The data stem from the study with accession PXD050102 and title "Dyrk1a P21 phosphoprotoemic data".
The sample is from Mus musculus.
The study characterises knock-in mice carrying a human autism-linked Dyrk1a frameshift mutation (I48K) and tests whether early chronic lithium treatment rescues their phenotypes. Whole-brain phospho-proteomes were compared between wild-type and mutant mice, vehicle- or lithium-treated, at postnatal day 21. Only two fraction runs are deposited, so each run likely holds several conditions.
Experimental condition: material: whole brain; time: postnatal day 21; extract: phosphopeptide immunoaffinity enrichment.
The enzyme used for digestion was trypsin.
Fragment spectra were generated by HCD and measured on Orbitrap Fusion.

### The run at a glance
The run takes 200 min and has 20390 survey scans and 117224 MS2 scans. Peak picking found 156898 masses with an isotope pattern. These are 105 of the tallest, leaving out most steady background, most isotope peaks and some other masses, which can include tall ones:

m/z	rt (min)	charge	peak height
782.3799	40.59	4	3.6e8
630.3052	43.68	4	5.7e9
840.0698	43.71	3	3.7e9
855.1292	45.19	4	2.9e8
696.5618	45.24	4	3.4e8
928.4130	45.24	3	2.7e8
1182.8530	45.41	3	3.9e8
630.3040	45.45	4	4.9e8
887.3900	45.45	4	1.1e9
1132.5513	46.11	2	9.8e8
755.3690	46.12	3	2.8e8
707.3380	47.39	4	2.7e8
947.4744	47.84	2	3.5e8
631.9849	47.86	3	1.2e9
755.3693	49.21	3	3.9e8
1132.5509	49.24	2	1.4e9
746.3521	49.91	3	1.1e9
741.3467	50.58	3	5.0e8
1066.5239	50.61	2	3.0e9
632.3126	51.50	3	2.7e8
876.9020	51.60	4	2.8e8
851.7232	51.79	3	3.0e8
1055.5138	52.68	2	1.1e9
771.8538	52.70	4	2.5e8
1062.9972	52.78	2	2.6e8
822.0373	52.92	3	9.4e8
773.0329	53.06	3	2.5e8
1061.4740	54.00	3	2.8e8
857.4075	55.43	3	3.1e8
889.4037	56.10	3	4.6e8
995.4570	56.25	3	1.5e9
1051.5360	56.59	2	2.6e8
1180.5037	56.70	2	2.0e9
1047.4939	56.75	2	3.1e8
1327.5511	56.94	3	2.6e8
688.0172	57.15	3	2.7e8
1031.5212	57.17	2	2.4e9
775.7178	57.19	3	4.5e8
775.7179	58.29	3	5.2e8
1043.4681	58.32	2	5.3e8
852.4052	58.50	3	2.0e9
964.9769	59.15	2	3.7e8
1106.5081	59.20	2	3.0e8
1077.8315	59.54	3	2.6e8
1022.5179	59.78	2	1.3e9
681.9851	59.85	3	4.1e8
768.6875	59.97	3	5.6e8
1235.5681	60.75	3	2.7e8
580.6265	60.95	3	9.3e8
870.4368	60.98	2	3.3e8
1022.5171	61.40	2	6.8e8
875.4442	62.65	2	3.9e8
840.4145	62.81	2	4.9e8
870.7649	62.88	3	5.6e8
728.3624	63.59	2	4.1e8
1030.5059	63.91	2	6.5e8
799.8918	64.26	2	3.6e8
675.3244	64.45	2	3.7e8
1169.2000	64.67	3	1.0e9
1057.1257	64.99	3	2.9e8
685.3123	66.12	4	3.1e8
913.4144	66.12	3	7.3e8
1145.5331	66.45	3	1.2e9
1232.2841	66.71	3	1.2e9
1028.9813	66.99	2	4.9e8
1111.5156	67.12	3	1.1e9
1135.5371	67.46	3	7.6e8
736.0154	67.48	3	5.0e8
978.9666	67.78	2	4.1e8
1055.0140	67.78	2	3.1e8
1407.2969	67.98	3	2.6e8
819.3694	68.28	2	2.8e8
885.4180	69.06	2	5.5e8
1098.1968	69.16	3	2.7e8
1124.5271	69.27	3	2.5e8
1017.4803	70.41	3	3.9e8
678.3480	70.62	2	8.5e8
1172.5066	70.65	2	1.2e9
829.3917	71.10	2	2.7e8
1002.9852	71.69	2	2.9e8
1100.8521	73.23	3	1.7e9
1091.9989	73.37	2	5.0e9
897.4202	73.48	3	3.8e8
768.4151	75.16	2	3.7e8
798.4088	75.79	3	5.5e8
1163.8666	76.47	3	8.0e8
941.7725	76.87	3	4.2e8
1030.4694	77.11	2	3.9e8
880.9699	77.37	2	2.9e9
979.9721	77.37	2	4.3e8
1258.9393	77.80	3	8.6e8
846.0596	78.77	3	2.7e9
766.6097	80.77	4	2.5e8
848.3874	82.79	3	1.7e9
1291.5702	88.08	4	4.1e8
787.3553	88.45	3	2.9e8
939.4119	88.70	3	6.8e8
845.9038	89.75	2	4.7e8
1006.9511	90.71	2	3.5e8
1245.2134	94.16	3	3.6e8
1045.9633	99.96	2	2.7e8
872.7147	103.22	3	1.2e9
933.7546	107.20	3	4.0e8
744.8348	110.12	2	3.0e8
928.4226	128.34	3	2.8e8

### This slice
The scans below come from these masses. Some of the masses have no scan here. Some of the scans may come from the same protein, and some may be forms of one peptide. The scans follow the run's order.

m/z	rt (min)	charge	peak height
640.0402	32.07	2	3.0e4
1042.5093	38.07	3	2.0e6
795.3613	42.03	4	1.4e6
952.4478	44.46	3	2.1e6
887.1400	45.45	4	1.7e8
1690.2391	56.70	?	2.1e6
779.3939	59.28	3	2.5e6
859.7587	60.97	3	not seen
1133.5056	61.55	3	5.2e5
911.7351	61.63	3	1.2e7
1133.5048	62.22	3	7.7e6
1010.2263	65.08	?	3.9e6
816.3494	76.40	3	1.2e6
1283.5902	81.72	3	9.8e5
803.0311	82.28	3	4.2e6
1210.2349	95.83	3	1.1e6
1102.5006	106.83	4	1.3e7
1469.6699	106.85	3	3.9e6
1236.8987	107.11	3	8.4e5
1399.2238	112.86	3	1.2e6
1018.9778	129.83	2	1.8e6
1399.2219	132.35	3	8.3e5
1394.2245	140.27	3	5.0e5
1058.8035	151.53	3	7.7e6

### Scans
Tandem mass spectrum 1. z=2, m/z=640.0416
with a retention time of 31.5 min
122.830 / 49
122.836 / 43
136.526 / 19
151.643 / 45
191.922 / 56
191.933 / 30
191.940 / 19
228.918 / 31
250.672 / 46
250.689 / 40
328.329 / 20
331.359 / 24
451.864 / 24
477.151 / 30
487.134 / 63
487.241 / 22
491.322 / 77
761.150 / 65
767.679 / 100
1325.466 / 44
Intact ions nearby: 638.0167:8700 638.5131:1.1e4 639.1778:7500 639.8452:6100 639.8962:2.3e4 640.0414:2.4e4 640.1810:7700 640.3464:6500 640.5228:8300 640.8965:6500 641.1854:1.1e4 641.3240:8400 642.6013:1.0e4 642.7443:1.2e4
Candidate: unassigned

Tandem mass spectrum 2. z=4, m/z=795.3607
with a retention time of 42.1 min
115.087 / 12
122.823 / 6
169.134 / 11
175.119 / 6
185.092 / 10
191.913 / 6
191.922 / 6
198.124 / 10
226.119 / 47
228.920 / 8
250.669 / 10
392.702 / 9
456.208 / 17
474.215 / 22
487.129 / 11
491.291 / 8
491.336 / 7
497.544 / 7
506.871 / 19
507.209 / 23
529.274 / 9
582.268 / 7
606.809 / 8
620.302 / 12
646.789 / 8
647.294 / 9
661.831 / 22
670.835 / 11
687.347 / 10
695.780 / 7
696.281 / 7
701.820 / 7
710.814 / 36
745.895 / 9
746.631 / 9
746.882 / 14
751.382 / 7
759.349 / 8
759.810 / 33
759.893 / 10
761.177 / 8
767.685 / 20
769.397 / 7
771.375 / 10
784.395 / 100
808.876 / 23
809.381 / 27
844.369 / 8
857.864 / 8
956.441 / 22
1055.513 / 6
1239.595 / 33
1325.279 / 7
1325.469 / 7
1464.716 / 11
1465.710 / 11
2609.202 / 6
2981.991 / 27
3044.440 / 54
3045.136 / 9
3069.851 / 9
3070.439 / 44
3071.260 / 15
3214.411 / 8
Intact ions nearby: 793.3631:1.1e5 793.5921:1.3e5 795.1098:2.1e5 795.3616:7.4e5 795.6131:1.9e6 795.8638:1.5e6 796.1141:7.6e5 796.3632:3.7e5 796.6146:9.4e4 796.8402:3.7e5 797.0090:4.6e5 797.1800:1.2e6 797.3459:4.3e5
Candidate: [TMTpro]-S[Phospho]RGSGHS[Phospho]QEQPVPQPSVGDPSAPQER
Reliability: tentative
Close rivals: [TMTpro]-S[Phospho]RGS[Phospho]GHSQEQPVPQPSVGDPSAPQER (speculative); [TMTpro]-SRGS[Phospho]GHS[Phospho]QEQPVPQPSVGDPSAPQER (speculative)
Source protein: Caskin-2 (Caskin2, Q8VHK1)
Marked peaks (first sequence): 175.119 [y1], 392.702 [y7++], 456.208 [internal-PSVGD], 506.871 [b10+++], 507.209 [b10+++ isotope], 529.274 [y4], 582.268 [b8-H3PO4++], 620.302 [y12++], 646.789 [b9-H3PO4++], 647.294 [b14+++], 687.347 [y6], 695.780 [b9++], 696.281 [b9++ isotope], 710.814 [b10-H3PO4++], 759.349 [b11-H3PO4++], 759.810 [b10++], 784.395 [y7], 808.876 [b12-H3PO4++], 809.381 [b12-H3PO4++ isotope], 857.864 [b12++], 956.441 [y9], 1055.513 [y10], 1239.595 [y12], 1464.716 [y14], 1465.710 [y14 isotope], 2609.202 [y25-H3PO4]

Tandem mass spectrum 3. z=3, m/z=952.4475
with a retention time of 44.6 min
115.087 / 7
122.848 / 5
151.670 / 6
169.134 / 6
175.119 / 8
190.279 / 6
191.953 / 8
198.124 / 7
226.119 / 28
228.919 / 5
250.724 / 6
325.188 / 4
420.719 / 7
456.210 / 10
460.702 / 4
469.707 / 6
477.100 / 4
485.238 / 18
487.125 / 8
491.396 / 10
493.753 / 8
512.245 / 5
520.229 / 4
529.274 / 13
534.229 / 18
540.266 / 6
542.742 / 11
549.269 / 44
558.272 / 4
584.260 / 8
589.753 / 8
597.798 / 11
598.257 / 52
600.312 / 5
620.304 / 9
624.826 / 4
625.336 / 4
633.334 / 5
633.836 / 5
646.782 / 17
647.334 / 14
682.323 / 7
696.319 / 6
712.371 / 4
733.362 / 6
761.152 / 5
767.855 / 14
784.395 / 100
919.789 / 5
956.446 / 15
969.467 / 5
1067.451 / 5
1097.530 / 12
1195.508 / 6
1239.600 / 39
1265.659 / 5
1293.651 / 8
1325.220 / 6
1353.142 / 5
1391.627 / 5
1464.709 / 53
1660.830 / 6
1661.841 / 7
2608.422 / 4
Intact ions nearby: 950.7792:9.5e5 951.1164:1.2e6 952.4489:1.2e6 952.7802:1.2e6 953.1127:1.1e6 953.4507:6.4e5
Candidate: [TMTpro]-GS[Phospho]GHSQEQPVPQPSVGDPSAPQER
Reliability: tentative
Close rivals: [TMTpro]-GSGHS[Phospho]QEQPVPQPSVGDPSAPQER (tentative)
Source protein: Caskin-2 (Caskin2, Q8VHK1)
Marked peaks (first sequence): 175.119 [y1], 198.124 [internal-QP-CO], 226.119 [internal-QP], 325.188 [internal-QPV], 420.719 [b6-H3PO4++], 456.210 [internal-PSVGD], 460.702 [b6-H2O++], 469.707 [b6++], 485.238 [b7-H3PO4++], 512.245 [y4-NH3], 529.274 [y4], 534.229 [b7++], 549.269 [b8-H3PO4++], 597.798 [b9-H3PO4++], 598.257 [b8++], 600.312 [y5], 620.304 [y12++], 625.336 [b4-H3PO4], 646.782 [b9++], 647.334 [b10-H3PO4++], 696.319 [b10++], 712.371 [b5-H3PO4], 784.395 [y7], 919.789 [p-H3PO4+++], 956.446 [y9], 969.467 [b7-H3PO4], 1067.451 [b7], 1097.530 [b8-H3PO4], 1195.508 [b8], 1239.600 [y12], 1293.651 [b10-H3PO4], 1391.627 [b10], 1464.709 [y14], 1660.830 [y16], 1661.841 [y16 isotope]

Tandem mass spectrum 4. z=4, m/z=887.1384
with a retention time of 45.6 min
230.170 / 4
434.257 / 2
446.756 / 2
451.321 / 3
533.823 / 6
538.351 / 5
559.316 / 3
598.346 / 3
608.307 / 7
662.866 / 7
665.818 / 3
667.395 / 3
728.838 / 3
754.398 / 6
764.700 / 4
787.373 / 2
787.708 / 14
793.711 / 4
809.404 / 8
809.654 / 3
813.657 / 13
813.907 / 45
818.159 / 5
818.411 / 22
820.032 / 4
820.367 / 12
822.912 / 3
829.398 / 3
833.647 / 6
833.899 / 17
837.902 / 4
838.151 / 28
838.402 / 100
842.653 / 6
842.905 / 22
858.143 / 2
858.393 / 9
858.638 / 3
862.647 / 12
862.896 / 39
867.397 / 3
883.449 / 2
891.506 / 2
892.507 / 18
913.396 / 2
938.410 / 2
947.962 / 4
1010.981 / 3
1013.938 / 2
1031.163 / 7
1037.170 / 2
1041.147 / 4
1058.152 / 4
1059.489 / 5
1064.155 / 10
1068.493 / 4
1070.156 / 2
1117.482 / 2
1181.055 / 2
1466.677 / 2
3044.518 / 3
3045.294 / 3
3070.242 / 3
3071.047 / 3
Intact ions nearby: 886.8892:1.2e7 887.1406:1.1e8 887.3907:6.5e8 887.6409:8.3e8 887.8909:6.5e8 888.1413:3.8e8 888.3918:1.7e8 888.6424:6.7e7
Candidate: unknown

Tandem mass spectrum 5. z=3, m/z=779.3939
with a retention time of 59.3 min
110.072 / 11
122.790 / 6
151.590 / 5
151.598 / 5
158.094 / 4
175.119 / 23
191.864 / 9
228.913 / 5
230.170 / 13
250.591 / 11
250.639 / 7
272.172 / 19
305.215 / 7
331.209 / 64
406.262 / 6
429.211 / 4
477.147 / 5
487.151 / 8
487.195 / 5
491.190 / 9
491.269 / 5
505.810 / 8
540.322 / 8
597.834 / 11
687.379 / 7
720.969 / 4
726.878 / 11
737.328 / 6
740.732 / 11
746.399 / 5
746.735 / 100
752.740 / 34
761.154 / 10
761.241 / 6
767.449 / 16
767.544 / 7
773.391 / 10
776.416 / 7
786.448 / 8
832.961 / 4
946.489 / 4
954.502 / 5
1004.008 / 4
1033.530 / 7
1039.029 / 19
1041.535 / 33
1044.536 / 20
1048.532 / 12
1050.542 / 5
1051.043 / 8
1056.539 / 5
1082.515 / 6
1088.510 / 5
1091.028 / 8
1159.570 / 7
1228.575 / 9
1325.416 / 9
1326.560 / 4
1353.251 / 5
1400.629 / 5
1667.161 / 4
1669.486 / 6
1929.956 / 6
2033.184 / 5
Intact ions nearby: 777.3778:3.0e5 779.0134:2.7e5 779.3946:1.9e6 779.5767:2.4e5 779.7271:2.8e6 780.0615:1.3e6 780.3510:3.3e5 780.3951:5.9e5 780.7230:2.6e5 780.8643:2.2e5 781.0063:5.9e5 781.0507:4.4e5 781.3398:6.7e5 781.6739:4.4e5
Candidate: [TMTpro]-TK[TMTpro]GDS[Phospho]DEEVIQDGVR
Reliability: firm
Close rivals: n/a
Source protein: Iron-sulfur cluster assembly 1 homolog, mitochondrial (Isca1, Q9D924)
Marked peaks: 158.094 [y1-NH3], 175.119 [y1], 305.215 [intact tag], 331.209 [y3], 406.262 [b1], 429.211 [y4-NH3], 505.810 [b4++], 540.322 [b5-H3PO4++], 597.834 [b6-H3PO4++], 687.379 [y6], 726.878 [b8-H3PO4++], 746.735 [p-H3PO4+++], 773.391 [p-H2O+++], 776.416 [b9-H3PO4++], 786.448 [y7], 832.961 [b10-H3PO4++], 954.502 [b12-H3PO4++], 1044.536 [y9], 1159.570 [y10], 1228.575 [y11-H3PO4], 1326.560 [y11], 1400.629 [y13-H3PO4]

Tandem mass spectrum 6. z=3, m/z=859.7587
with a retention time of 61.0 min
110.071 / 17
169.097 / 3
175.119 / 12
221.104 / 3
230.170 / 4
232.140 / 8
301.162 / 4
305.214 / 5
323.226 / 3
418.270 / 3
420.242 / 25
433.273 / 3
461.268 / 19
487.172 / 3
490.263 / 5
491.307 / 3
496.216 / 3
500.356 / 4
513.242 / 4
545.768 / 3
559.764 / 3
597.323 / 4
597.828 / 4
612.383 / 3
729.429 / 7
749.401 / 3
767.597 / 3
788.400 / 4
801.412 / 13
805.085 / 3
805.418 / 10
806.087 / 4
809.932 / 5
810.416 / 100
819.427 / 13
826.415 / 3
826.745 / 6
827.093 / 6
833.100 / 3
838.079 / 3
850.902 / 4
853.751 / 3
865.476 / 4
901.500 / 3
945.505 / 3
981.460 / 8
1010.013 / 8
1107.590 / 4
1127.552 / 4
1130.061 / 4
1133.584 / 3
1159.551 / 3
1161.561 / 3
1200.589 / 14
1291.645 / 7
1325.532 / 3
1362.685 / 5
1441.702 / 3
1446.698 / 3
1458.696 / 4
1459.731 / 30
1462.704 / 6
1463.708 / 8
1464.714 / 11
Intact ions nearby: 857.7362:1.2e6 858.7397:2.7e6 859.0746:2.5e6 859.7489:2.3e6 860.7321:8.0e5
Candidate: [TMTpro]-SS[Phospho]PPVEHPAGTSTTDNDVIIR
Reliability: good
Close rivals: [TMTpro]-S[Phospho]SPPVEHPAGTSTTDNDVIIR (speculative)
Source protein: Ankycorbin (Rai14, Q9EP71)
Marked peaks (first sequence): 110.071 [imm H], 175.119 [y1], 305.214 [intact tag], 461.268 [b2-H3PO4], 500.356 [y4], 559.764 [b7++], 729.429 [y6], 827.093 [p-H3PO4+++], 853.751 [p-H2O+++], 945.505 [y8], 981.460 [b6], 1010.013 [y19++], 1133.584 [y10], 1291.645 [y12], 1362.685 [y13], 1459.731 [y14]

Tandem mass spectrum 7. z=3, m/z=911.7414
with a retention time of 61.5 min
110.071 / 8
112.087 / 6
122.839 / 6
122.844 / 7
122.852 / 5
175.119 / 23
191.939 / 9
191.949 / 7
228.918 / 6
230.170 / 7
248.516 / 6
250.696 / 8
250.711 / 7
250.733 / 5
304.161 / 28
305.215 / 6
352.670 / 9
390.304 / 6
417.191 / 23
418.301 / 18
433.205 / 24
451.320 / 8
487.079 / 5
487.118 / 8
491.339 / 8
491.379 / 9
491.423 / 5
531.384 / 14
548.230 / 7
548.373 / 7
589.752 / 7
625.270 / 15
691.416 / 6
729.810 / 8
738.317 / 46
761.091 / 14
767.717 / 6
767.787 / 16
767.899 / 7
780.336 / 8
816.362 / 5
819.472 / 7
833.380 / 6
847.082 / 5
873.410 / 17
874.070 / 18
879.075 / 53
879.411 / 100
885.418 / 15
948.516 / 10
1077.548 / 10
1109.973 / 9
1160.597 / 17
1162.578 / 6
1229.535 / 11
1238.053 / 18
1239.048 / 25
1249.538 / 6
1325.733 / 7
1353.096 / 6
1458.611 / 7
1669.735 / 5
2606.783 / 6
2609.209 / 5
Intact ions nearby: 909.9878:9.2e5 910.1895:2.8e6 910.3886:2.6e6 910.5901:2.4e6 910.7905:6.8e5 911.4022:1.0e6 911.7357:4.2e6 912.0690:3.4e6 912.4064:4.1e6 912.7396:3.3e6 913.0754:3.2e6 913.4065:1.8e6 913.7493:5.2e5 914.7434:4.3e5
Candidate: [TMTpro]-LLC[Carbamidomethyl]QEET[Phospho]PEATEDERDEER
Reliability: firm
Close rivals: n/a
Source protein: RNA N(6)-adenosine-methyltransferase METTL16 (Mettl16, Q9CQG2)
Marked peaks: 112.087 [imm R-NH3], 175.119 [y1], 304.161 [y2], 305.215 [intact tag], 352.670 [y5++], 390.304 [a1], 417.191 [y6++], 418.301 [b1], 433.205 [y3], 531.384 [b2], 548.230 [y4], 589.752 [y9++], 625.270 [y10++], 691.416 [b3], 729.810 [y12-NH3++], 738.317 [y12++], 819.472 [b4], 833.380 [y6], 879.075 [p-H3PO4+++], 879.411 [p-H3PO4+++ isotope], 948.516 [b5], 1077.548 [b6], 1160.597 [b7-H3PO4], 1249.538 [y10], 1458.611 [y12-NH3]

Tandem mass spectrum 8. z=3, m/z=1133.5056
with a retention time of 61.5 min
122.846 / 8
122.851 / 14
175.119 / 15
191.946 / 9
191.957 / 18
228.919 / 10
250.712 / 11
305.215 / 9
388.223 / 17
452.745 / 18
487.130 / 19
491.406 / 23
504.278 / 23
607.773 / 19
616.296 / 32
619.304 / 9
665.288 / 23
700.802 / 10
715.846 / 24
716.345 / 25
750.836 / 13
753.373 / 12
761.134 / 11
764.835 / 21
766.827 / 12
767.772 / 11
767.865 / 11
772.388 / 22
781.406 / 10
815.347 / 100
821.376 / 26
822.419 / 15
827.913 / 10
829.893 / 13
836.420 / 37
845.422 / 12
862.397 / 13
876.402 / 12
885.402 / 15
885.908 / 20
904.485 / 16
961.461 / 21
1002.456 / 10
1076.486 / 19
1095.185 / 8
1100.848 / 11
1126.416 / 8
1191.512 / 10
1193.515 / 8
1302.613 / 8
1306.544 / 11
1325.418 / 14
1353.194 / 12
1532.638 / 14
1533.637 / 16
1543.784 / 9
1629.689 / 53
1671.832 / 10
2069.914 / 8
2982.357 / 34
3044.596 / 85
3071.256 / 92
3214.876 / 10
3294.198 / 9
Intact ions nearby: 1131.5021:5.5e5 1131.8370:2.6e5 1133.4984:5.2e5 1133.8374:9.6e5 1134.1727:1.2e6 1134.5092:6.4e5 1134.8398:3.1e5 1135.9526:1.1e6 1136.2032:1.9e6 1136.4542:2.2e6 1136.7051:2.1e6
Candidate: [TMTpro]-TSRGS[Phospho]EPDDAQLQPPEDDDVNEDTVER
Reliability: tentative
Close rivals: [TMTpro]-T[Phospho]SRGSEPDDAQLQPPEDDDVNEDTVER (tentative); [TMTpro]-TS[Phospho]RGSEPDDAQLQPPEDDDVNEDTVER (speculative)
Source protein: RELT-like protein 2 (Rell2, Q8BRJ3)
Marked peaks (first sequence): 175.119 [y1], 305.215 [intact tag], 388.223 [b5-H3PO4++], 452.745 [b6-H3PO4++], 504.278 [y4], 607.773 [b8++], 616.296 [b9-H3PO4++], 619.304 [y5], 665.288 [b9++], 700.802 [b10++], 715.846 [b11-H3PO4++], 716.345 [b11-H3PO4++ isotope], 764.835 [b11++], 766.827 [y13++], 772.388 [b12-H3PO4++], 815.347 [y14++], 821.376 [b12++], 836.420 [b13-H3PO4++], 862.397 [y7], 876.402 [b13-H2O++], 885.402 [b13++], 885.908 [b13++ isotope], 904.485 [b6-H3PO4], 961.461 [y8], 1002.456 [b6], 1076.486 [y9], 1100.848 [p-H3PO4+++], 1191.512 [y10], 1302.613 [b10-H3PO4], 1306.544 [y11], 1532.638 [y13], 1533.637 [y13 isotope], 1543.784 [b12-H3PO4], 1629.689 [y14], 1671.832 [b13-H3PO4], 2069.914 [y18]

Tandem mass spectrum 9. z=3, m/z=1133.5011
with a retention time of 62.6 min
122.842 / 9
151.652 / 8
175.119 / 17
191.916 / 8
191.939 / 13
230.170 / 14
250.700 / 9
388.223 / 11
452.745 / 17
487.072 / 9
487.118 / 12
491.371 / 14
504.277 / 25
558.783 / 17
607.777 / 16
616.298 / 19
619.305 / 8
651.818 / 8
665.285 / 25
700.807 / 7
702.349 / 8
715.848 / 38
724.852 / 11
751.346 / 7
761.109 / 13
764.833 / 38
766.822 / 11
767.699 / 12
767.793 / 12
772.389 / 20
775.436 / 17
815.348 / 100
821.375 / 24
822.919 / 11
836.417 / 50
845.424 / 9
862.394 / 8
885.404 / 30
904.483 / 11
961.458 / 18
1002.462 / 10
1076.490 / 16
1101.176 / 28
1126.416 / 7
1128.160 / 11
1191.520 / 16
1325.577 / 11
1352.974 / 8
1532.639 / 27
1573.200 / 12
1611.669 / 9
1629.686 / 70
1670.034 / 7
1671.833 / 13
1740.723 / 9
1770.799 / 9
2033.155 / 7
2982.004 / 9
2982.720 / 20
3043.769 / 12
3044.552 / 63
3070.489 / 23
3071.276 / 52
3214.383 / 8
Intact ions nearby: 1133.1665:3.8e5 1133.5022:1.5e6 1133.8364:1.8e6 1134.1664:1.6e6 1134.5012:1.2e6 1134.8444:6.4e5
Candidate: [TMTpro]-T[Phospho]SRGSEPDDAQLQPPEDDDVNEDTVER
Reliability: tentative
Close rivals: [TMTpro]-TSRGS[Phospho]EPDDAQLQPPEDDDVNEDTVER (speculative); [TMTpro]-TS[Phospho]RGSEPDDAQLQPPEDDDVNEDTVER (speculative)
Source protein: RELT-like protein 2 (Rell2, Q8BRJ3)
Marked peaks (first sequence): 175.119 [y1], 388.223 [b5-H3PO4++], 452.745 [b6-H3PO4++], 504.277 [y4], 558.783 [b8-H3PO4++], 607.777 [b8++], 616.298 [b9-H3PO4++], 619.305 [y5], 651.818 [b10-H3PO4++], 665.285 [b9++], 700.807 [b10++], 715.848 [b11-H3PO4++], 764.833 [b11++], 766.822 [y13++], 772.389 [b12-H3PO4++], 775.436 [b5-H3PO4], 815.348 [y14++], 821.375 [b12++], 836.417 [b13-H3PO4++], 862.394 [y7], 885.404 [b13++], 904.483 [b6-H3PO4], 961.458 [y8], 1002.462 [b6], 1076.490 [y9], 1191.520 [y10], 1532.639 [y13], 1611.669 [y14-H2O], 1629.686 [y14], 1671.833 [b13-H3PO4], 1740.723 [y15-NH3]

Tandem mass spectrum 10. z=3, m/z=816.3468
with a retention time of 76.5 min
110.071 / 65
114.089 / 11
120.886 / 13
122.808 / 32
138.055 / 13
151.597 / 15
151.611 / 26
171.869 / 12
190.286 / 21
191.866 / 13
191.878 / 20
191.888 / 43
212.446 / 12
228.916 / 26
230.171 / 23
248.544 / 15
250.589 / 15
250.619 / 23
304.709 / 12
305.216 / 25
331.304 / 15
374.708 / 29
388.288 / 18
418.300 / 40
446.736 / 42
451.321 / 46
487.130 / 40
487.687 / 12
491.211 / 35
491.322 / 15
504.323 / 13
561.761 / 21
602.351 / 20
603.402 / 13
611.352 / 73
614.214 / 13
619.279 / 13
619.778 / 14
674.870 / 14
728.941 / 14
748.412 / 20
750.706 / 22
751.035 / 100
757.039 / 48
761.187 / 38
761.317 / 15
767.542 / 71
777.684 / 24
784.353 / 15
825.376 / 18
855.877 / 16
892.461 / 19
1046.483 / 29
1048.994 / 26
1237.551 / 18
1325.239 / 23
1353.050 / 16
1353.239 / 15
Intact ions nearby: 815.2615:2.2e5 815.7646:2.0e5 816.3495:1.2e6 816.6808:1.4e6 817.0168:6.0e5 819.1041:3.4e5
Candidate: [TMTpro]-LS[Phospho]DLS[Phospho]TEDDDSGHC[Carbamidomethyl]K[TMTpro]
Reliability: fair
Close rivals: [TMTpro]-LS[Phospho]DLST[Phospho]EDDDSGHC[Carbamidomethyl]K[TMTpro] (speculative)
Source protein: Outer dense fiber protein 2 (Odf2, A3KGV1)
Marked peaks (first sequence): 110.071 [imm H], 305.216 [intact tag], 374.708 [y3++], 418.300 [b1], 446.736 [y5++], 451.321 [y1], 561.761 [y7++], 602.351 [b3-H3PO4], 611.352 [y2], 619.279 [y8++], 619.778 [y8++ isotope], 748.412 [y3], 825.376 [y12-H3PO4++], 892.461 [y5], 1237.551 [y8]

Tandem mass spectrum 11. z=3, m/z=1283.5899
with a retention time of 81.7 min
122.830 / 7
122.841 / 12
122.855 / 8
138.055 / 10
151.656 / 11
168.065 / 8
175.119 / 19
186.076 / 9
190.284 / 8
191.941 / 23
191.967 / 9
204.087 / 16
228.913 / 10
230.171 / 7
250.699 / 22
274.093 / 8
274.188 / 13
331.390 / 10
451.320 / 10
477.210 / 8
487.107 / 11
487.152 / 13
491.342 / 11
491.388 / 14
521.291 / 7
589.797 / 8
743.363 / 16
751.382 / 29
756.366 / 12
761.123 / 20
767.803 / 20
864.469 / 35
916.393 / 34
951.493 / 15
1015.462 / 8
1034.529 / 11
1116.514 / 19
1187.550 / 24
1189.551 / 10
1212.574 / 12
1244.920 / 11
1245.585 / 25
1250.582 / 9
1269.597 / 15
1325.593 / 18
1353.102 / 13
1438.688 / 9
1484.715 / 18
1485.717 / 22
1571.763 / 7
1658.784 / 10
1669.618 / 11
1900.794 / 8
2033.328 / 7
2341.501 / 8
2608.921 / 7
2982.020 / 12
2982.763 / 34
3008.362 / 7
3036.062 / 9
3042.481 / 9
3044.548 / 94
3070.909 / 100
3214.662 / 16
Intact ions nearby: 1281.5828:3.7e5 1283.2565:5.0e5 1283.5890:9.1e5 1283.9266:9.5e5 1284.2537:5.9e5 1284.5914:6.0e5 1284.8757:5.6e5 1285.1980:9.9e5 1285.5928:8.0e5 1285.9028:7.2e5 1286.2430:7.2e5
Candidate: [TMTpro]-SETEISTC[Carbamidomethyl]GPALNQS[Phospho]TESSPSIATVC[Carbamidomethyl]HSEEVR as its M+1 isotope
Reliability: tentative
Close rivals: [TMTpro]-SETEISTC[Carbamidomethyl]GPALNQST[Phospho]ESSPSIATVC[Carbamidomethyl]HSEEVR as its M+1 isotope (speculative); [TMTpro]-SETEISTC[Carbamidomethyl]GPALN[Deamidated]QS[Phospho]TESSPSIATVC[Carbamidomethyl]HSEEVR (speculative)
Source protein: E3 ubiquitin-protein ligase Praja-2 (Pja2, Q80U04)
Marked peaks (first sequence): 175.119 [y1], 274.188 [y2], 521.291 [b2], 751.382 [b4], 756.366 [y6], 864.469 [b5], 916.393 [y7], 951.493 [b6], 1015.462 [y8], 1034.529 [b7-H2O], 1116.514 [y9], 1187.550 [y10], 1212.574 [b8], 1250.582 [p-H3PO4+++], 1269.597 [b9], 1484.715 [y13], 1485.717 [y13 isotope], 1571.763 [y14], 1658.784 [y15]

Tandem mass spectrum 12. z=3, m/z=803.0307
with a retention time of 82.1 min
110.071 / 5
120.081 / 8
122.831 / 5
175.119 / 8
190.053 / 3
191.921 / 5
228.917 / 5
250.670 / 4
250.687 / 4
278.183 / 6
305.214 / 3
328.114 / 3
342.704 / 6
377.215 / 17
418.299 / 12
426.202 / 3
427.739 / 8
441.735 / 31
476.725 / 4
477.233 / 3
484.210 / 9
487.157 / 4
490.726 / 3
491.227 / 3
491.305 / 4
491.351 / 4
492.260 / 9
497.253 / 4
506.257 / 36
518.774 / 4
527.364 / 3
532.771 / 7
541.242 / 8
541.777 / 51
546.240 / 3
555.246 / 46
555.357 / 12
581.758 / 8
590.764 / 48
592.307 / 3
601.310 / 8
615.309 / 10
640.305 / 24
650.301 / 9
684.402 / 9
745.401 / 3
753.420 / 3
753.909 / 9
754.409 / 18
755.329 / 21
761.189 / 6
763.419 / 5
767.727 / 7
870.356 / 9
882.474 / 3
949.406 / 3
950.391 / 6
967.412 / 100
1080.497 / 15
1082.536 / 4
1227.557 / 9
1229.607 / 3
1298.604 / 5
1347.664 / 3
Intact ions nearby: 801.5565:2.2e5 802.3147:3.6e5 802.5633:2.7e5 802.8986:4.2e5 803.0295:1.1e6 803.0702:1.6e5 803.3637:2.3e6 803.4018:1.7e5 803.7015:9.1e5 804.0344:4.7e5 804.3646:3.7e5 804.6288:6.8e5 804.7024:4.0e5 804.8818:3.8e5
Candidate: [TMTpro]-LHES[Phospho]EEAFIPDDSSQYR
Reliability: firm
Close rivals: n/a
Source protein: Small membrane A-kinase anchor protein (Q9CPS8)
Marked peaks: 110.071 [imm H], 120.081 [imm F], 175.119 [y1], 278.183 [b2++], 305.214 [intact tag], 328.114 [internal-PDD], 342.704 [b3++], 377.215 [b4-H3PO4++], 418.299 [b1], 426.202 [b4++], 441.735 [b5-H3PO4++], 484.210 [y8++], 490.726 [b5++], 491.227 [b5++ isotope], 506.257 [b6-H3PO4++], 527.364 [a2], 541.777 [b7-H3PO4++], 546.240 [b6-H2O++], 555.246 [b6++], 555.357 [b2], 581.758 [b7-H2O++], 590.764 [b7++], 615.309 [b8-H3PO4++], 640.305 [y5], 684.402 [b3], 753.420 [b4-H3PO4], 755.329 [y6], 870.356 [y7], 949.406 [y8-H2O], 950.391 [y8-NH3], 967.412 [y8], 1080.497 [y9], 1082.536 [b7-H3PO4], 1227.557 [y10], 1229.607 [b8-H3PO4], 1298.604 [y11]

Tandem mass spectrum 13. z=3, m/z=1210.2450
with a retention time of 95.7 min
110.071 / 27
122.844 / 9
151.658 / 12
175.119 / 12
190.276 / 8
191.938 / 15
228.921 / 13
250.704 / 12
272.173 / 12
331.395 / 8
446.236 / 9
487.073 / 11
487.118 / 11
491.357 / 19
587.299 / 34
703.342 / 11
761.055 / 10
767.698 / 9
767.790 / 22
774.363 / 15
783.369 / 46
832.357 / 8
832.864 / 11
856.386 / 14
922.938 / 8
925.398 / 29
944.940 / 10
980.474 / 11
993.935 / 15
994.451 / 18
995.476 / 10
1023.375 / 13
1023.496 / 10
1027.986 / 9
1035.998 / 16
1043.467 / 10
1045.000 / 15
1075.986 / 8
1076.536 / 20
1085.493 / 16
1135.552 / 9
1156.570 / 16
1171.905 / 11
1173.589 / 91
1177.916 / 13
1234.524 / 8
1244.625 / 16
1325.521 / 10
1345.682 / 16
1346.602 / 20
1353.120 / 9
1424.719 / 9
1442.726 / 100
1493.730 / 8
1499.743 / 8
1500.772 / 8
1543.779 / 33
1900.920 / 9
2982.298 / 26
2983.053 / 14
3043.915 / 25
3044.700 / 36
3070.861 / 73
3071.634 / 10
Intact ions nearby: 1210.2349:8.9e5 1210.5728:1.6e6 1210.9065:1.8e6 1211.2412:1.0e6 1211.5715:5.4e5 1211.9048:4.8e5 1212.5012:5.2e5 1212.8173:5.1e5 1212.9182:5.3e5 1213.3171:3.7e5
Candidate: [Acetyl]-AADGVDERS[Phospho]PLLSASHSGNVTPTAPPYLQESSPR
Reliability: firm
Close rivals: n/a
Source protein: Type 2 phosphatidylinositol 4,5-bisphosphate 4-phosphatase (Pip4p2, Q9CZX7)
Marked peaks: 110.071 [imm H], 175.119 [y1], 272.173 [y2], 446.236 [y4], 587.299 [y10++], 703.342 [y6], 856.386 [b8], 925.398 [b9-H3PO4], 944.940 [b19-H3PO4++], 993.935 [b19++], 1023.375 [b9], 1043.467 [b20++], 1045.000 [b21-H3PO4++], 1076.536 [y9], 1085.493 [b21-NH3++], 1135.552 [b11-H3PO4], 1156.570 [y10-NH3], 1173.589 [y10], 1244.625 [y11], 1345.682 [y12], 1346.602 [b12], 1424.719 [y13-H2O], 1442.726 [y13], 1493.730 [b15-H3PO4], 1543.779 [y14], 1900.920 [y18]

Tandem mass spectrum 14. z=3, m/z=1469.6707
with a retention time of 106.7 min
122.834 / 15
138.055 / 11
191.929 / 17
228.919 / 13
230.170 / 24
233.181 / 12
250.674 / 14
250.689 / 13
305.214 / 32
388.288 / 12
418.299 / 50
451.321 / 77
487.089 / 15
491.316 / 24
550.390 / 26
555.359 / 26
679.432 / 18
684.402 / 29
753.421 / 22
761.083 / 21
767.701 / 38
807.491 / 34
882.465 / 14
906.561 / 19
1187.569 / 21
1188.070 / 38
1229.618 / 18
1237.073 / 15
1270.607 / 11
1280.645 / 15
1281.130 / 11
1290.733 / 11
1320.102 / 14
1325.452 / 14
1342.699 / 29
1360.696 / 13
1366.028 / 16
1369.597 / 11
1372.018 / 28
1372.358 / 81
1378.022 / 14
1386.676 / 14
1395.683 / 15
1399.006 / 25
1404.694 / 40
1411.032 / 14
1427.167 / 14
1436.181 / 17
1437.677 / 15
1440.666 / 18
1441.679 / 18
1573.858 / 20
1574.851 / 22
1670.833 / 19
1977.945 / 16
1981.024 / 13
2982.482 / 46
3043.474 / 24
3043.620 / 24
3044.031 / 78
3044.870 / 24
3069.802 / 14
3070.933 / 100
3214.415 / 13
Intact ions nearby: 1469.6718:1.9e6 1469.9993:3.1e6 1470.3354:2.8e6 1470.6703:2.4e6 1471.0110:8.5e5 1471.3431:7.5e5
Candidate: [TMTpro]-LHES[Phospho]EEAFIPDDSSQYRT[Phospho]PS[Phospho]PGEQQQVQEVK[TMTpro]
Reliability: speculative
Close rivals: [TMTpro]-LHES[Phospho]EEAFIPDDS[Phospho]SQYRTPS[Phospho]PGEQQQVQEVK[TMTpro] (speculative); [TMTpro]-LHES[Phospho]EEAFIPDDSS[Phospho]QYRTPS[Phospho]PGEQQQVQEVK[TMTpro] (speculative); [TMTpro]-LHES[Phospho]EEAFIPDDS[Phospho]SQYRT[Phospho]PSPGEQQQVQEVK[TMTpro] (speculative)
Source protein: Small membrane A-kinase anchor protein (Q9CPS8), if the peptide is right
Marked peaks (first sequence): 305.214 [intact tag], 418.299 [b1], 451.321 [y1], 550.390 [y2], 555.359 [b2], 679.432 [y3], 684.402 [b3], 753.421 [b4-H3PO4], 807.491 [y4], 882.465 [b5-H3PO4], 906.561 [y5], 1229.618 [b8-H3PO4], 1290.733 [y8], 1342.699 [b9-H3PO4], 1369.597 [y20-NH3++], 1440.666 [b9], 1441.679 [b9 isotope], 1573.858 [y11], 1574.851 [y11 isotope]

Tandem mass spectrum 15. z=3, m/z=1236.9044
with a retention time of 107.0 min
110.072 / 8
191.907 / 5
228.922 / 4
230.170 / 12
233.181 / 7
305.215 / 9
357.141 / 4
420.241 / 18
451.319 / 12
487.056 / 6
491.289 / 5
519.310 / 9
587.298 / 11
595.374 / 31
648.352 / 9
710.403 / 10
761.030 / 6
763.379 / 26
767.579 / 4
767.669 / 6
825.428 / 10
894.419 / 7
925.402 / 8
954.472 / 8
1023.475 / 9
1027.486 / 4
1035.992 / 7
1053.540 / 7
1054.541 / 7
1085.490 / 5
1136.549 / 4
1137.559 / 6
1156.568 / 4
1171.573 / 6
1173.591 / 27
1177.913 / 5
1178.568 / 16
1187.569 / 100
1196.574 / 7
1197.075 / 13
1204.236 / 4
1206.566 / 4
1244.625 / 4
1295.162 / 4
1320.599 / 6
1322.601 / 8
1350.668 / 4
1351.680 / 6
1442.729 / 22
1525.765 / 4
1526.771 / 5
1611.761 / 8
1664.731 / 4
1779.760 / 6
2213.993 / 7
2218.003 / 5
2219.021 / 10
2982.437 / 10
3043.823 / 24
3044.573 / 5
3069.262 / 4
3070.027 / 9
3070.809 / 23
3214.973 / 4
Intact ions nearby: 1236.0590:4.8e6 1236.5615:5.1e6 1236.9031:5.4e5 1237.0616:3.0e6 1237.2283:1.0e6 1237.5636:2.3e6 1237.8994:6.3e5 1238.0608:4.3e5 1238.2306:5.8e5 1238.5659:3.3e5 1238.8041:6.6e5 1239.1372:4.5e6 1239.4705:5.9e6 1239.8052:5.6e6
Candidate: [Acetyl]-AADGVDERS[Phospho]PLLSASHSGNVT[Phospho]PTAPPYLQESSPR
Reliability: tentative
Close rivals: n/a
Source protein: Type 2 phosphatidylinositol 4,5-bisphosphate 4-phosphatase (Pip4p2, Q9CZX7), if the peptide is right
Marked peaks: 110.072 [imm H], 357.141 [b4], 587.298 [y10++], 925.402 [b9-H3PO4], 1156.568 [y10-NH3], 1173.591 [y10], 1204.236 [p-H3PO4+++], 1244.625 [y11], 1442.729 [y13], 1525.765 [y14-H3PO4], 1526.771 [y14-H3PO4 isotope]

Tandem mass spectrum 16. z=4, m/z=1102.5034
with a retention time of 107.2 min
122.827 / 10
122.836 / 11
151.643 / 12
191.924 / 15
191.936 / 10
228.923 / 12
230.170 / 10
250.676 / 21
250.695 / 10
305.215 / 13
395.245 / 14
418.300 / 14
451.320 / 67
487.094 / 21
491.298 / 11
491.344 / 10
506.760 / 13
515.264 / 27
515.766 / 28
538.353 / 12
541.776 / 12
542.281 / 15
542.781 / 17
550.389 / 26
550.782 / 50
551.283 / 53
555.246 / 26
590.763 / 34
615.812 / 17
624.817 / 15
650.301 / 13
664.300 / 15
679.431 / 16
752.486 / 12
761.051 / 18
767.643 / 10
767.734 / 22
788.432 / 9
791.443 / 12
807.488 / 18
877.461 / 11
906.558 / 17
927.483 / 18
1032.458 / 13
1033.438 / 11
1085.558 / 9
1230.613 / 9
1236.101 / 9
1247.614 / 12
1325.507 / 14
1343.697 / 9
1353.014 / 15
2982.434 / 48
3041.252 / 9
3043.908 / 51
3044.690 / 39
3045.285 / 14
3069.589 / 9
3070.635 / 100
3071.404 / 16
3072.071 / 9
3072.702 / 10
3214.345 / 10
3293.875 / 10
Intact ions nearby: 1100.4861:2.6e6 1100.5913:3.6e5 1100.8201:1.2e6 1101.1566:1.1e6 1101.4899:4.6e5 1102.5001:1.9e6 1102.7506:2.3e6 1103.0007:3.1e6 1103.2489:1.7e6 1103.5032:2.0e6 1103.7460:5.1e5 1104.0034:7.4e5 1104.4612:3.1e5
Candidate: [TMTpro]-LHES[Phospho]EEAFIPDDSSQYRT[Phospho]PS[Phospho]PGEQQQVQEVK[TMTpro]
Reliability: speculative
Close rivals: [TMTpro]-LHES[Phospho]EEAFIPDDS[Phospho]SQYRTPS[Phospho]PGEQQQVQEVK[TMTpro] (speculative); [TMTpro]-LHES[Phospho]EEAFIPDDSS[Phospho]QYRTPS[Phospho]PGEQQQVQEVK[TMTpro] (speculative); [TMTpro]-LHES[Phospho]EEAFIPDDS[Phospho]SQYRT[Phospho]PSPGEQQQVQEVK[TMTpro] (speculative)
Source protein: Small membrane A-kinase anchor protein (Q9CPS8), if the peptide is right
Marked peaks (first sequence): 305.215 [intact tag], 395.245 [y4-H2O++], 418.300 [b1], 451.320 [y1], 541.776 [b7-H3PO4++], 542.281 [b7-H3PO4++ isotope], 542.781 [b7-H3PO4++ 2nd isotope], 550.389 [y2], 555.246 [b6++], 590.763 [b7++], 664.300 [b8++], 679.431 [y3], 807.488 [y4], 906.558 [y5], 2982.434 [y23-H3PO4]

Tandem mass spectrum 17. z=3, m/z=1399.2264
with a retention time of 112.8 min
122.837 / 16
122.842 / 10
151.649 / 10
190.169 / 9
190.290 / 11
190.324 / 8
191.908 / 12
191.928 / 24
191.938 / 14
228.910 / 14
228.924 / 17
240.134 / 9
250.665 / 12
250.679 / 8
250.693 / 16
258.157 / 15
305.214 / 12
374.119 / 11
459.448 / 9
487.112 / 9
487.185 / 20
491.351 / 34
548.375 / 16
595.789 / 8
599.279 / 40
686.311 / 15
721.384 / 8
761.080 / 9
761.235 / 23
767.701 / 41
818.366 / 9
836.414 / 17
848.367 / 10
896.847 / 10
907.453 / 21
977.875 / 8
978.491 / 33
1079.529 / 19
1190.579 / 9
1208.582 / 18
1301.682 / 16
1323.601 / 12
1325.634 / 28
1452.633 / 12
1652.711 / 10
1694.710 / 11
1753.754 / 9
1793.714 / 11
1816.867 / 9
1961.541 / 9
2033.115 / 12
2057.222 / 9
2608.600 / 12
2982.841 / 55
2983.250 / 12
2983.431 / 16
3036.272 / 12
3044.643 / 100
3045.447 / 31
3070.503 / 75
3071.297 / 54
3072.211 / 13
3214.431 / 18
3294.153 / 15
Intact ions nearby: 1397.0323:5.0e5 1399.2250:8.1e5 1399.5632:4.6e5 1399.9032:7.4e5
Candidate: [TMTpro]-WTEDAATEDEEATAGLSC[Carbamidomethyl]PASLTDS[Phospho]EDES[Phospho]PEDM[Oxidation]R
Reliability: tentative
Close rivals: [TMTpro]-WTEDAATEDEEATAGLSC[Carbamidomethyl]PASLT[Phospho]DSEDES[Phospho]PEDM[Oxidation]R (speculative); [TMTpro]-WTEDAATEDEEATAGLSC[Carbamidomethyl]PAS[Phospho]LTDSEDES[Phospho]PEDM[Oxidation]R (speculative); [TMTpro]-WTEDAATEDEEATAGLS[Phospho]C[Carbamidomethyl]PASLTDSEDES[Phospho]PEDM[Oxidation]R (speculative)
Source protein: Calcium-binding and coiled-coil domain-containing protein 1 (Calcoco1, Q8CGU1), if the peptide is right
Marked peaks (first sequence): 258.157 [y2-CH4SO], 305.214 [intact tag], 599.279 [y5-CH4SO], 721.384 [b3], 836.414 [b4], 907.453 [b5], 978.491 [b6], 1079.529 [b7], 1190.579 [b8-H2O], 1208.582 [b8], 1323.601 [b9], 1452.633 [b10], 1652.711 [b12], 1753.754 [b13]

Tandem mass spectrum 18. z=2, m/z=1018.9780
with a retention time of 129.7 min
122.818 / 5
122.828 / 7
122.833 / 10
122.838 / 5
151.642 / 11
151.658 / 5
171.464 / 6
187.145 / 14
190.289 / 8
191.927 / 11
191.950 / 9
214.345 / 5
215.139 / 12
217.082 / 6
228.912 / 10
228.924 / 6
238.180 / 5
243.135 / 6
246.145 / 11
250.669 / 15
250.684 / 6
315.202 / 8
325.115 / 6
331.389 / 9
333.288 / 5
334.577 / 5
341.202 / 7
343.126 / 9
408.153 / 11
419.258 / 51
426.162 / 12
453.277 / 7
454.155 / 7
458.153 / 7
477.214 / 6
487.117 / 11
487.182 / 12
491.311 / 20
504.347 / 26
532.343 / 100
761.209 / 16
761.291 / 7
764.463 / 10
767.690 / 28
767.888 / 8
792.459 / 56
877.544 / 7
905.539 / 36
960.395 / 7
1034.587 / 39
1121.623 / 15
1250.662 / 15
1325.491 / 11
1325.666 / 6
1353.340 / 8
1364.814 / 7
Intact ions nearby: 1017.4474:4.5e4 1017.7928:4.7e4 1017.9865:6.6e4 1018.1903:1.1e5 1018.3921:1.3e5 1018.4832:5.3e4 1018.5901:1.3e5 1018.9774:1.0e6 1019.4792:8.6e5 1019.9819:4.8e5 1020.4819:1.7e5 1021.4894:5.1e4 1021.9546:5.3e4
Candidate: [TMTpro]-NIPYIESEGS[Phospho]DTTIN
Reliability: tentative
Close rivals: [TMTpro]-NIPYIESEGSDT[Phospho]TIN (speculative); [TMTpro]-NIPYIESEGSDTT[Phospho]IN (speculative)
Source protein: Small membrane A-kinase anchor protein (Q9CPS8)
Marked peaks (first sequence): 187.145 [internal-TI-CO], 215.139 [internal-TI], 217.082 [internal-ES], 243.135 [internal-IE], 246.145 [y2], 419.258 [b1], 504.347 [a2], 532.343 [b2], 764.463 [a4], 792.459 [b4], 877.544 [a5], 905.539 [b5], 1034.587 [b6], 1121.623 [b7], 1250.662 [b8]

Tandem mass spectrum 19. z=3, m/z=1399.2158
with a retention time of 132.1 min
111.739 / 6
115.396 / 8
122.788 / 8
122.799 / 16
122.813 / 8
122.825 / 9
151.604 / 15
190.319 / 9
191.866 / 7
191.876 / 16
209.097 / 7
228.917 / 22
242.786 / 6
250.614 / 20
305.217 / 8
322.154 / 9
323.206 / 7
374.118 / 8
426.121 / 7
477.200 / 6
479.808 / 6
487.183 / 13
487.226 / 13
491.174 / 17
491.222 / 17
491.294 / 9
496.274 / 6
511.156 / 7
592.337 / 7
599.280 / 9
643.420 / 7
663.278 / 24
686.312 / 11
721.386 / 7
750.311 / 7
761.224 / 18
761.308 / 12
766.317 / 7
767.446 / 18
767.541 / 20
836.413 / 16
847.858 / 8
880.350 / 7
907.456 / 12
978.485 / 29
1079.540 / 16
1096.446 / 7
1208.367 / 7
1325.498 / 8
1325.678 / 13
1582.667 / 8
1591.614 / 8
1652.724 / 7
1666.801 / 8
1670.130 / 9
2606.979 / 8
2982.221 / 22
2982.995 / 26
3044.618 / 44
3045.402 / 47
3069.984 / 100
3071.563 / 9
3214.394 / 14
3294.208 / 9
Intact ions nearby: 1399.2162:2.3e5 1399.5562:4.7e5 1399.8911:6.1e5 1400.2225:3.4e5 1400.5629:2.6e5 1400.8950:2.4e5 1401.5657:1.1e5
Candidate: [TMTpro]-WTEDAATEDEEATAGLSC[Carbamidomethyl]PAS[Phospho]LT[Phospho]DSEDESPEDM[Oxidation]R
Reliability: speculative
Close rivals: [TMTpro]-WTEDAATEDEEATAGLS[Phospho]C[Carbamidomethyl]PASLT[Phospho]DSEDESPEDM[Oxidation]R (speculative); [TMTpro]-WTEDAATEDEEATAGLS[Phospho]C[Carbamidomethyl]PAS[Phospho]LTDSEDESPEDM[Oxidation]R (speculative); [TMTpro]-WTEDAATEDEEAT[Phospho]AGLSC[Carbamidomethyl]PASLT[Phospho]DSEDESPEDM[Oxidation]R (speculative)
Source protein: Calcium-binding and coiled-coil domain-containing protein 1 (Calcoco1, Q8CGU1), if the peptide is right
Marked peaks (first sequence): 305.217 [intact tag], 322.154 [y2], 491.294 [b1], 592.337 [b2], 599.280 [y5-CH4SO], 663.278 [y5], 686.312 [y6-CH4SO], 721.386 [b3], 750.311 [y6], 761.308 [y13-H3PO4++], 836.413 [b4], 907.456 [b5], 978.485 [b6], 1079.540 [b7], 1325.498 [y11], 1652.724 [b12]

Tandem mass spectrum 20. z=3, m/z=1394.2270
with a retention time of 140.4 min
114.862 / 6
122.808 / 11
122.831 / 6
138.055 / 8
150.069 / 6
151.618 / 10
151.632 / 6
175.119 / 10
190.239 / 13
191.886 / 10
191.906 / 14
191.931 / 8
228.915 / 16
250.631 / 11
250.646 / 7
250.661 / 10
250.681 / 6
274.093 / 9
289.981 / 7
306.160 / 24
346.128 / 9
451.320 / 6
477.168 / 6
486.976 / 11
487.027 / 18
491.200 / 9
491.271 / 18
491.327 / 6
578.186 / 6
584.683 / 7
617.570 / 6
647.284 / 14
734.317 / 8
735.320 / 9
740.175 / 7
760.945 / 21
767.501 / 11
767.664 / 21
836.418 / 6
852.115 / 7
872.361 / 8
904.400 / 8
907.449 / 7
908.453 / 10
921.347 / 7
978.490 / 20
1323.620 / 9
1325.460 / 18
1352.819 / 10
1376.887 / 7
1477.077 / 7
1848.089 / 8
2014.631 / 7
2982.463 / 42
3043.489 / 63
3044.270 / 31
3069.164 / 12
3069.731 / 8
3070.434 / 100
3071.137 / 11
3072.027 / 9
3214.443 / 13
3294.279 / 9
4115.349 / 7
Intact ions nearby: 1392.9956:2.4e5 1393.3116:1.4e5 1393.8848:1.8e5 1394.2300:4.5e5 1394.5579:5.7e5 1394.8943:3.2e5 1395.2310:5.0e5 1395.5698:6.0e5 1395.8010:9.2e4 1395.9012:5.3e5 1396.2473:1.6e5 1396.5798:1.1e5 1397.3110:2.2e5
Candidate: no peptide assigned

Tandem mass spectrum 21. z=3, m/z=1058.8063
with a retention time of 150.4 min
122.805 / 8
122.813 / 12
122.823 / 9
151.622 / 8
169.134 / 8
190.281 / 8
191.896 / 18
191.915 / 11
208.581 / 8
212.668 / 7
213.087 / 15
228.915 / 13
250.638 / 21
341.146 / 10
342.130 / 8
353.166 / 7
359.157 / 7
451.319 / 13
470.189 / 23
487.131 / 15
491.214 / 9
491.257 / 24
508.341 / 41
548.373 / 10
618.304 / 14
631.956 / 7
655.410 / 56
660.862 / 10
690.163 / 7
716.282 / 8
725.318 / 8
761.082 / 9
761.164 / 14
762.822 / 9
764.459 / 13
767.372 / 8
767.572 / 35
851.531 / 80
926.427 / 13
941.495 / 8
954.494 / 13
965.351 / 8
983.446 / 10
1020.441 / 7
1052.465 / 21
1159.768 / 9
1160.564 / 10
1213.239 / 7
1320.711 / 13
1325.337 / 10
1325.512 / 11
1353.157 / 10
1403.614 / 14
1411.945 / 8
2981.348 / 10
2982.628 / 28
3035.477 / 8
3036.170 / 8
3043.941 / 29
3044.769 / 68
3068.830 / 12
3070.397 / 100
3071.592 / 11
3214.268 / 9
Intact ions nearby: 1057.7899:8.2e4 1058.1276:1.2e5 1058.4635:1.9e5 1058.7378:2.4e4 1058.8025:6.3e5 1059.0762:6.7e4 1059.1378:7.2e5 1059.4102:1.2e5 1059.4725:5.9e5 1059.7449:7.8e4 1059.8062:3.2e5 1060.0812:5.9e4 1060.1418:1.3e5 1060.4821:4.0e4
Candidate: [TMTpro]-EDS[Phospho]PLGS[Phospho]PGSQPGT[Phospho]PDEQPVFGK[TMTpro]
Reliability: tentative
Close rivals: [TMTpro]-EDS[Phospho]PLGS[Phospho]PGS[Phospho]QPGTPDEQPVFGK[TMTpro] (speculative)
Source protein: Ermin (Ermn, Q5EBJ4)
Marked peaks (first sequence): 342.130 [internal-PDE], 451.319 [y1], 470.189 [internal-PDEQ], 508.341 [y2], 618.304 [b3-H3PO4], 655.410 [y3], 660.862 [y9++], 716.282 [b3], 851.531 [y5], 926.427 [b5], 983.446 [b6], 1052.465 [b7-H3PO4], 1320.711 [y9]

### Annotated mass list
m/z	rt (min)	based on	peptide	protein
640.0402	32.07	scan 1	no label	-
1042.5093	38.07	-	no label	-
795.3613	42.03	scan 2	[TMTpro]-S[Phospho]RGSGHS[Phospho]QEQPVPQPSVGDPSAPQER (site uncertain)	Caskin2
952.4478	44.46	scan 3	[TMTpro]-GS[Phospho]GHSQEQPVPQPSVGDPSAPQER (site uncertain)	Caskin2
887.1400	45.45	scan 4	no label	-
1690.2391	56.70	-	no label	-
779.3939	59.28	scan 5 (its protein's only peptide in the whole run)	[TMTpro]-TK[TMTpro]GDS[Phospho]DEEVIQDGVR	Isca1 (rests on one peptide)
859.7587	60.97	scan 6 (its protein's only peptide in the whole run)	[TMTpro]-SS[Phospho]PPVEHPAGTSTTDNDVIIR (site uncertain)	Rai14 (rests on one peptide)
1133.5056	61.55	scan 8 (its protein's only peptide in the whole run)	[TMTpro]-TSRGS[Phospho]EPDDAQLQPPEDDDVNEDTVER (site uncertain)	Rell2 (rests on one peptide)
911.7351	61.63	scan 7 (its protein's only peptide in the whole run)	[TMTpro]-LLC[Carbamidomethyl]QEET[Phospho]PEATEDERDEER	Mettl16 (rests on one peptide)
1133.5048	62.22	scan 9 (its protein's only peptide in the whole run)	[TMTpro]-T[Phospho]SRGSEPDDAQLQPPEDDDVNEDTVER (site uncertain)	Rell2 (rests on one peptide)
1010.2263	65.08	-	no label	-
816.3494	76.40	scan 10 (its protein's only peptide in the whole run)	[TMTpro]-LS[Phospho]DLS[Phospho]TEDDDSGHC[Carbamidomethyl]K[TMTpro] (site uncertain)	Odf2 (rests on one peptide)
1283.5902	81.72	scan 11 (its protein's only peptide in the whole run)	[TMTpro]-SETEISTC[Carbamidomethyl]GPALNQS[Phospho]TESSPSIATVC[Carbamidomethyl]HSEEVR as its M+1 isotope (modification uncertain)	Pja2 (rests on one peptide)
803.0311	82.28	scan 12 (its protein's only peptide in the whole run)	[TMTpro]-LHES[Phospho]EEAFIPDDSSQYR	Small membrane A-kinase anchor protein (Q9CPS8) (rests on one peptide)
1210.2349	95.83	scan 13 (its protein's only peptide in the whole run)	[Acetyl]-AADGVDERS[Phospho]PLLSASHSGNVTPTAPPYLQESSPR	Pip4p2 (rests on one peptide)
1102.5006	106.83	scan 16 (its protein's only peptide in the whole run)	[TMTpro]-LHES[Phospho]EEAFIPDDSSQYRT[Phospho]PS[Phospho]PGEQQQVQEVK[TMTpro] (only a guess)	Small membrane A-kinase anchor protein (Q9CPS8), if the peptide is right (rests on one peptide)
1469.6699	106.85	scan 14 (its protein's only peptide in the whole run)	[TMTpro]-LHES[Phospho]EEAFIPDDSSQYRT[Phospho]PS[Phospho]PGEQQQVQEVK[TMTpro] (only a guess)	Small membrane A-kinase anchor protein (Q9CPS8), if the peptide is right (rests on one peptide)
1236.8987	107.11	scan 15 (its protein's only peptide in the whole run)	[Acetyl]-AADGVDERS[Phospho]PLLSASHSGNVT[Phospho]PTAPPYLQESSPR (only a guess)	Pip4p2, if the peptide is right (rests on one peptide)
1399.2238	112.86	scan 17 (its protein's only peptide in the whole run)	[TMTpro]-WTEDAATEDEEATAGLSC[Carbamidomethyl]PASLTDS[Phospho]EDES[Phospho]PEDM[Oxidation]R (only a guess)	Calcoco1, if the peptide is right (rests on one peptide)
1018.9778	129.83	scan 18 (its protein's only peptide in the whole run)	[TMTpro]-NIPYIESEGS[Phospho]DTTIN (site uncertain)	Small membrane A-kinase anchor protein (Q9CPS8) (rests on one peptide)
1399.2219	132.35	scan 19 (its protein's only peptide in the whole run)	[TMTpro]-WTEDAATEDEEATAGLSC[Carbamidomethyl]PAS[Phospho]LT[Phospho]DSEDESPEDM[Oxidation]R (only a guess)	Calcoco1, if the peptide is right (rests on one peptide)
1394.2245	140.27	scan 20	no label	-
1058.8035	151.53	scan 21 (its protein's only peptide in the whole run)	[TMTpro]-EDS[Phospho]PLGS[Phospho]PGSQPGT[Phospho]PDEQPVFGK[TMTpro] (site uncertain)	Ermn (rests on one peptide)

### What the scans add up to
- Scans 2 and 3: 2 peptides of Caskin-2 (Caskin2, Q8VHK1). These scans cover residues 704-729 of its 1201 residues.
- Scans 12 and 18: 2 peptides of Small membrane A-kinase anchor protein (Q9CPS8). These scans cover residues 21-37 and 92-106 of its 106 residues. Scans 14 and 16 may belong here too.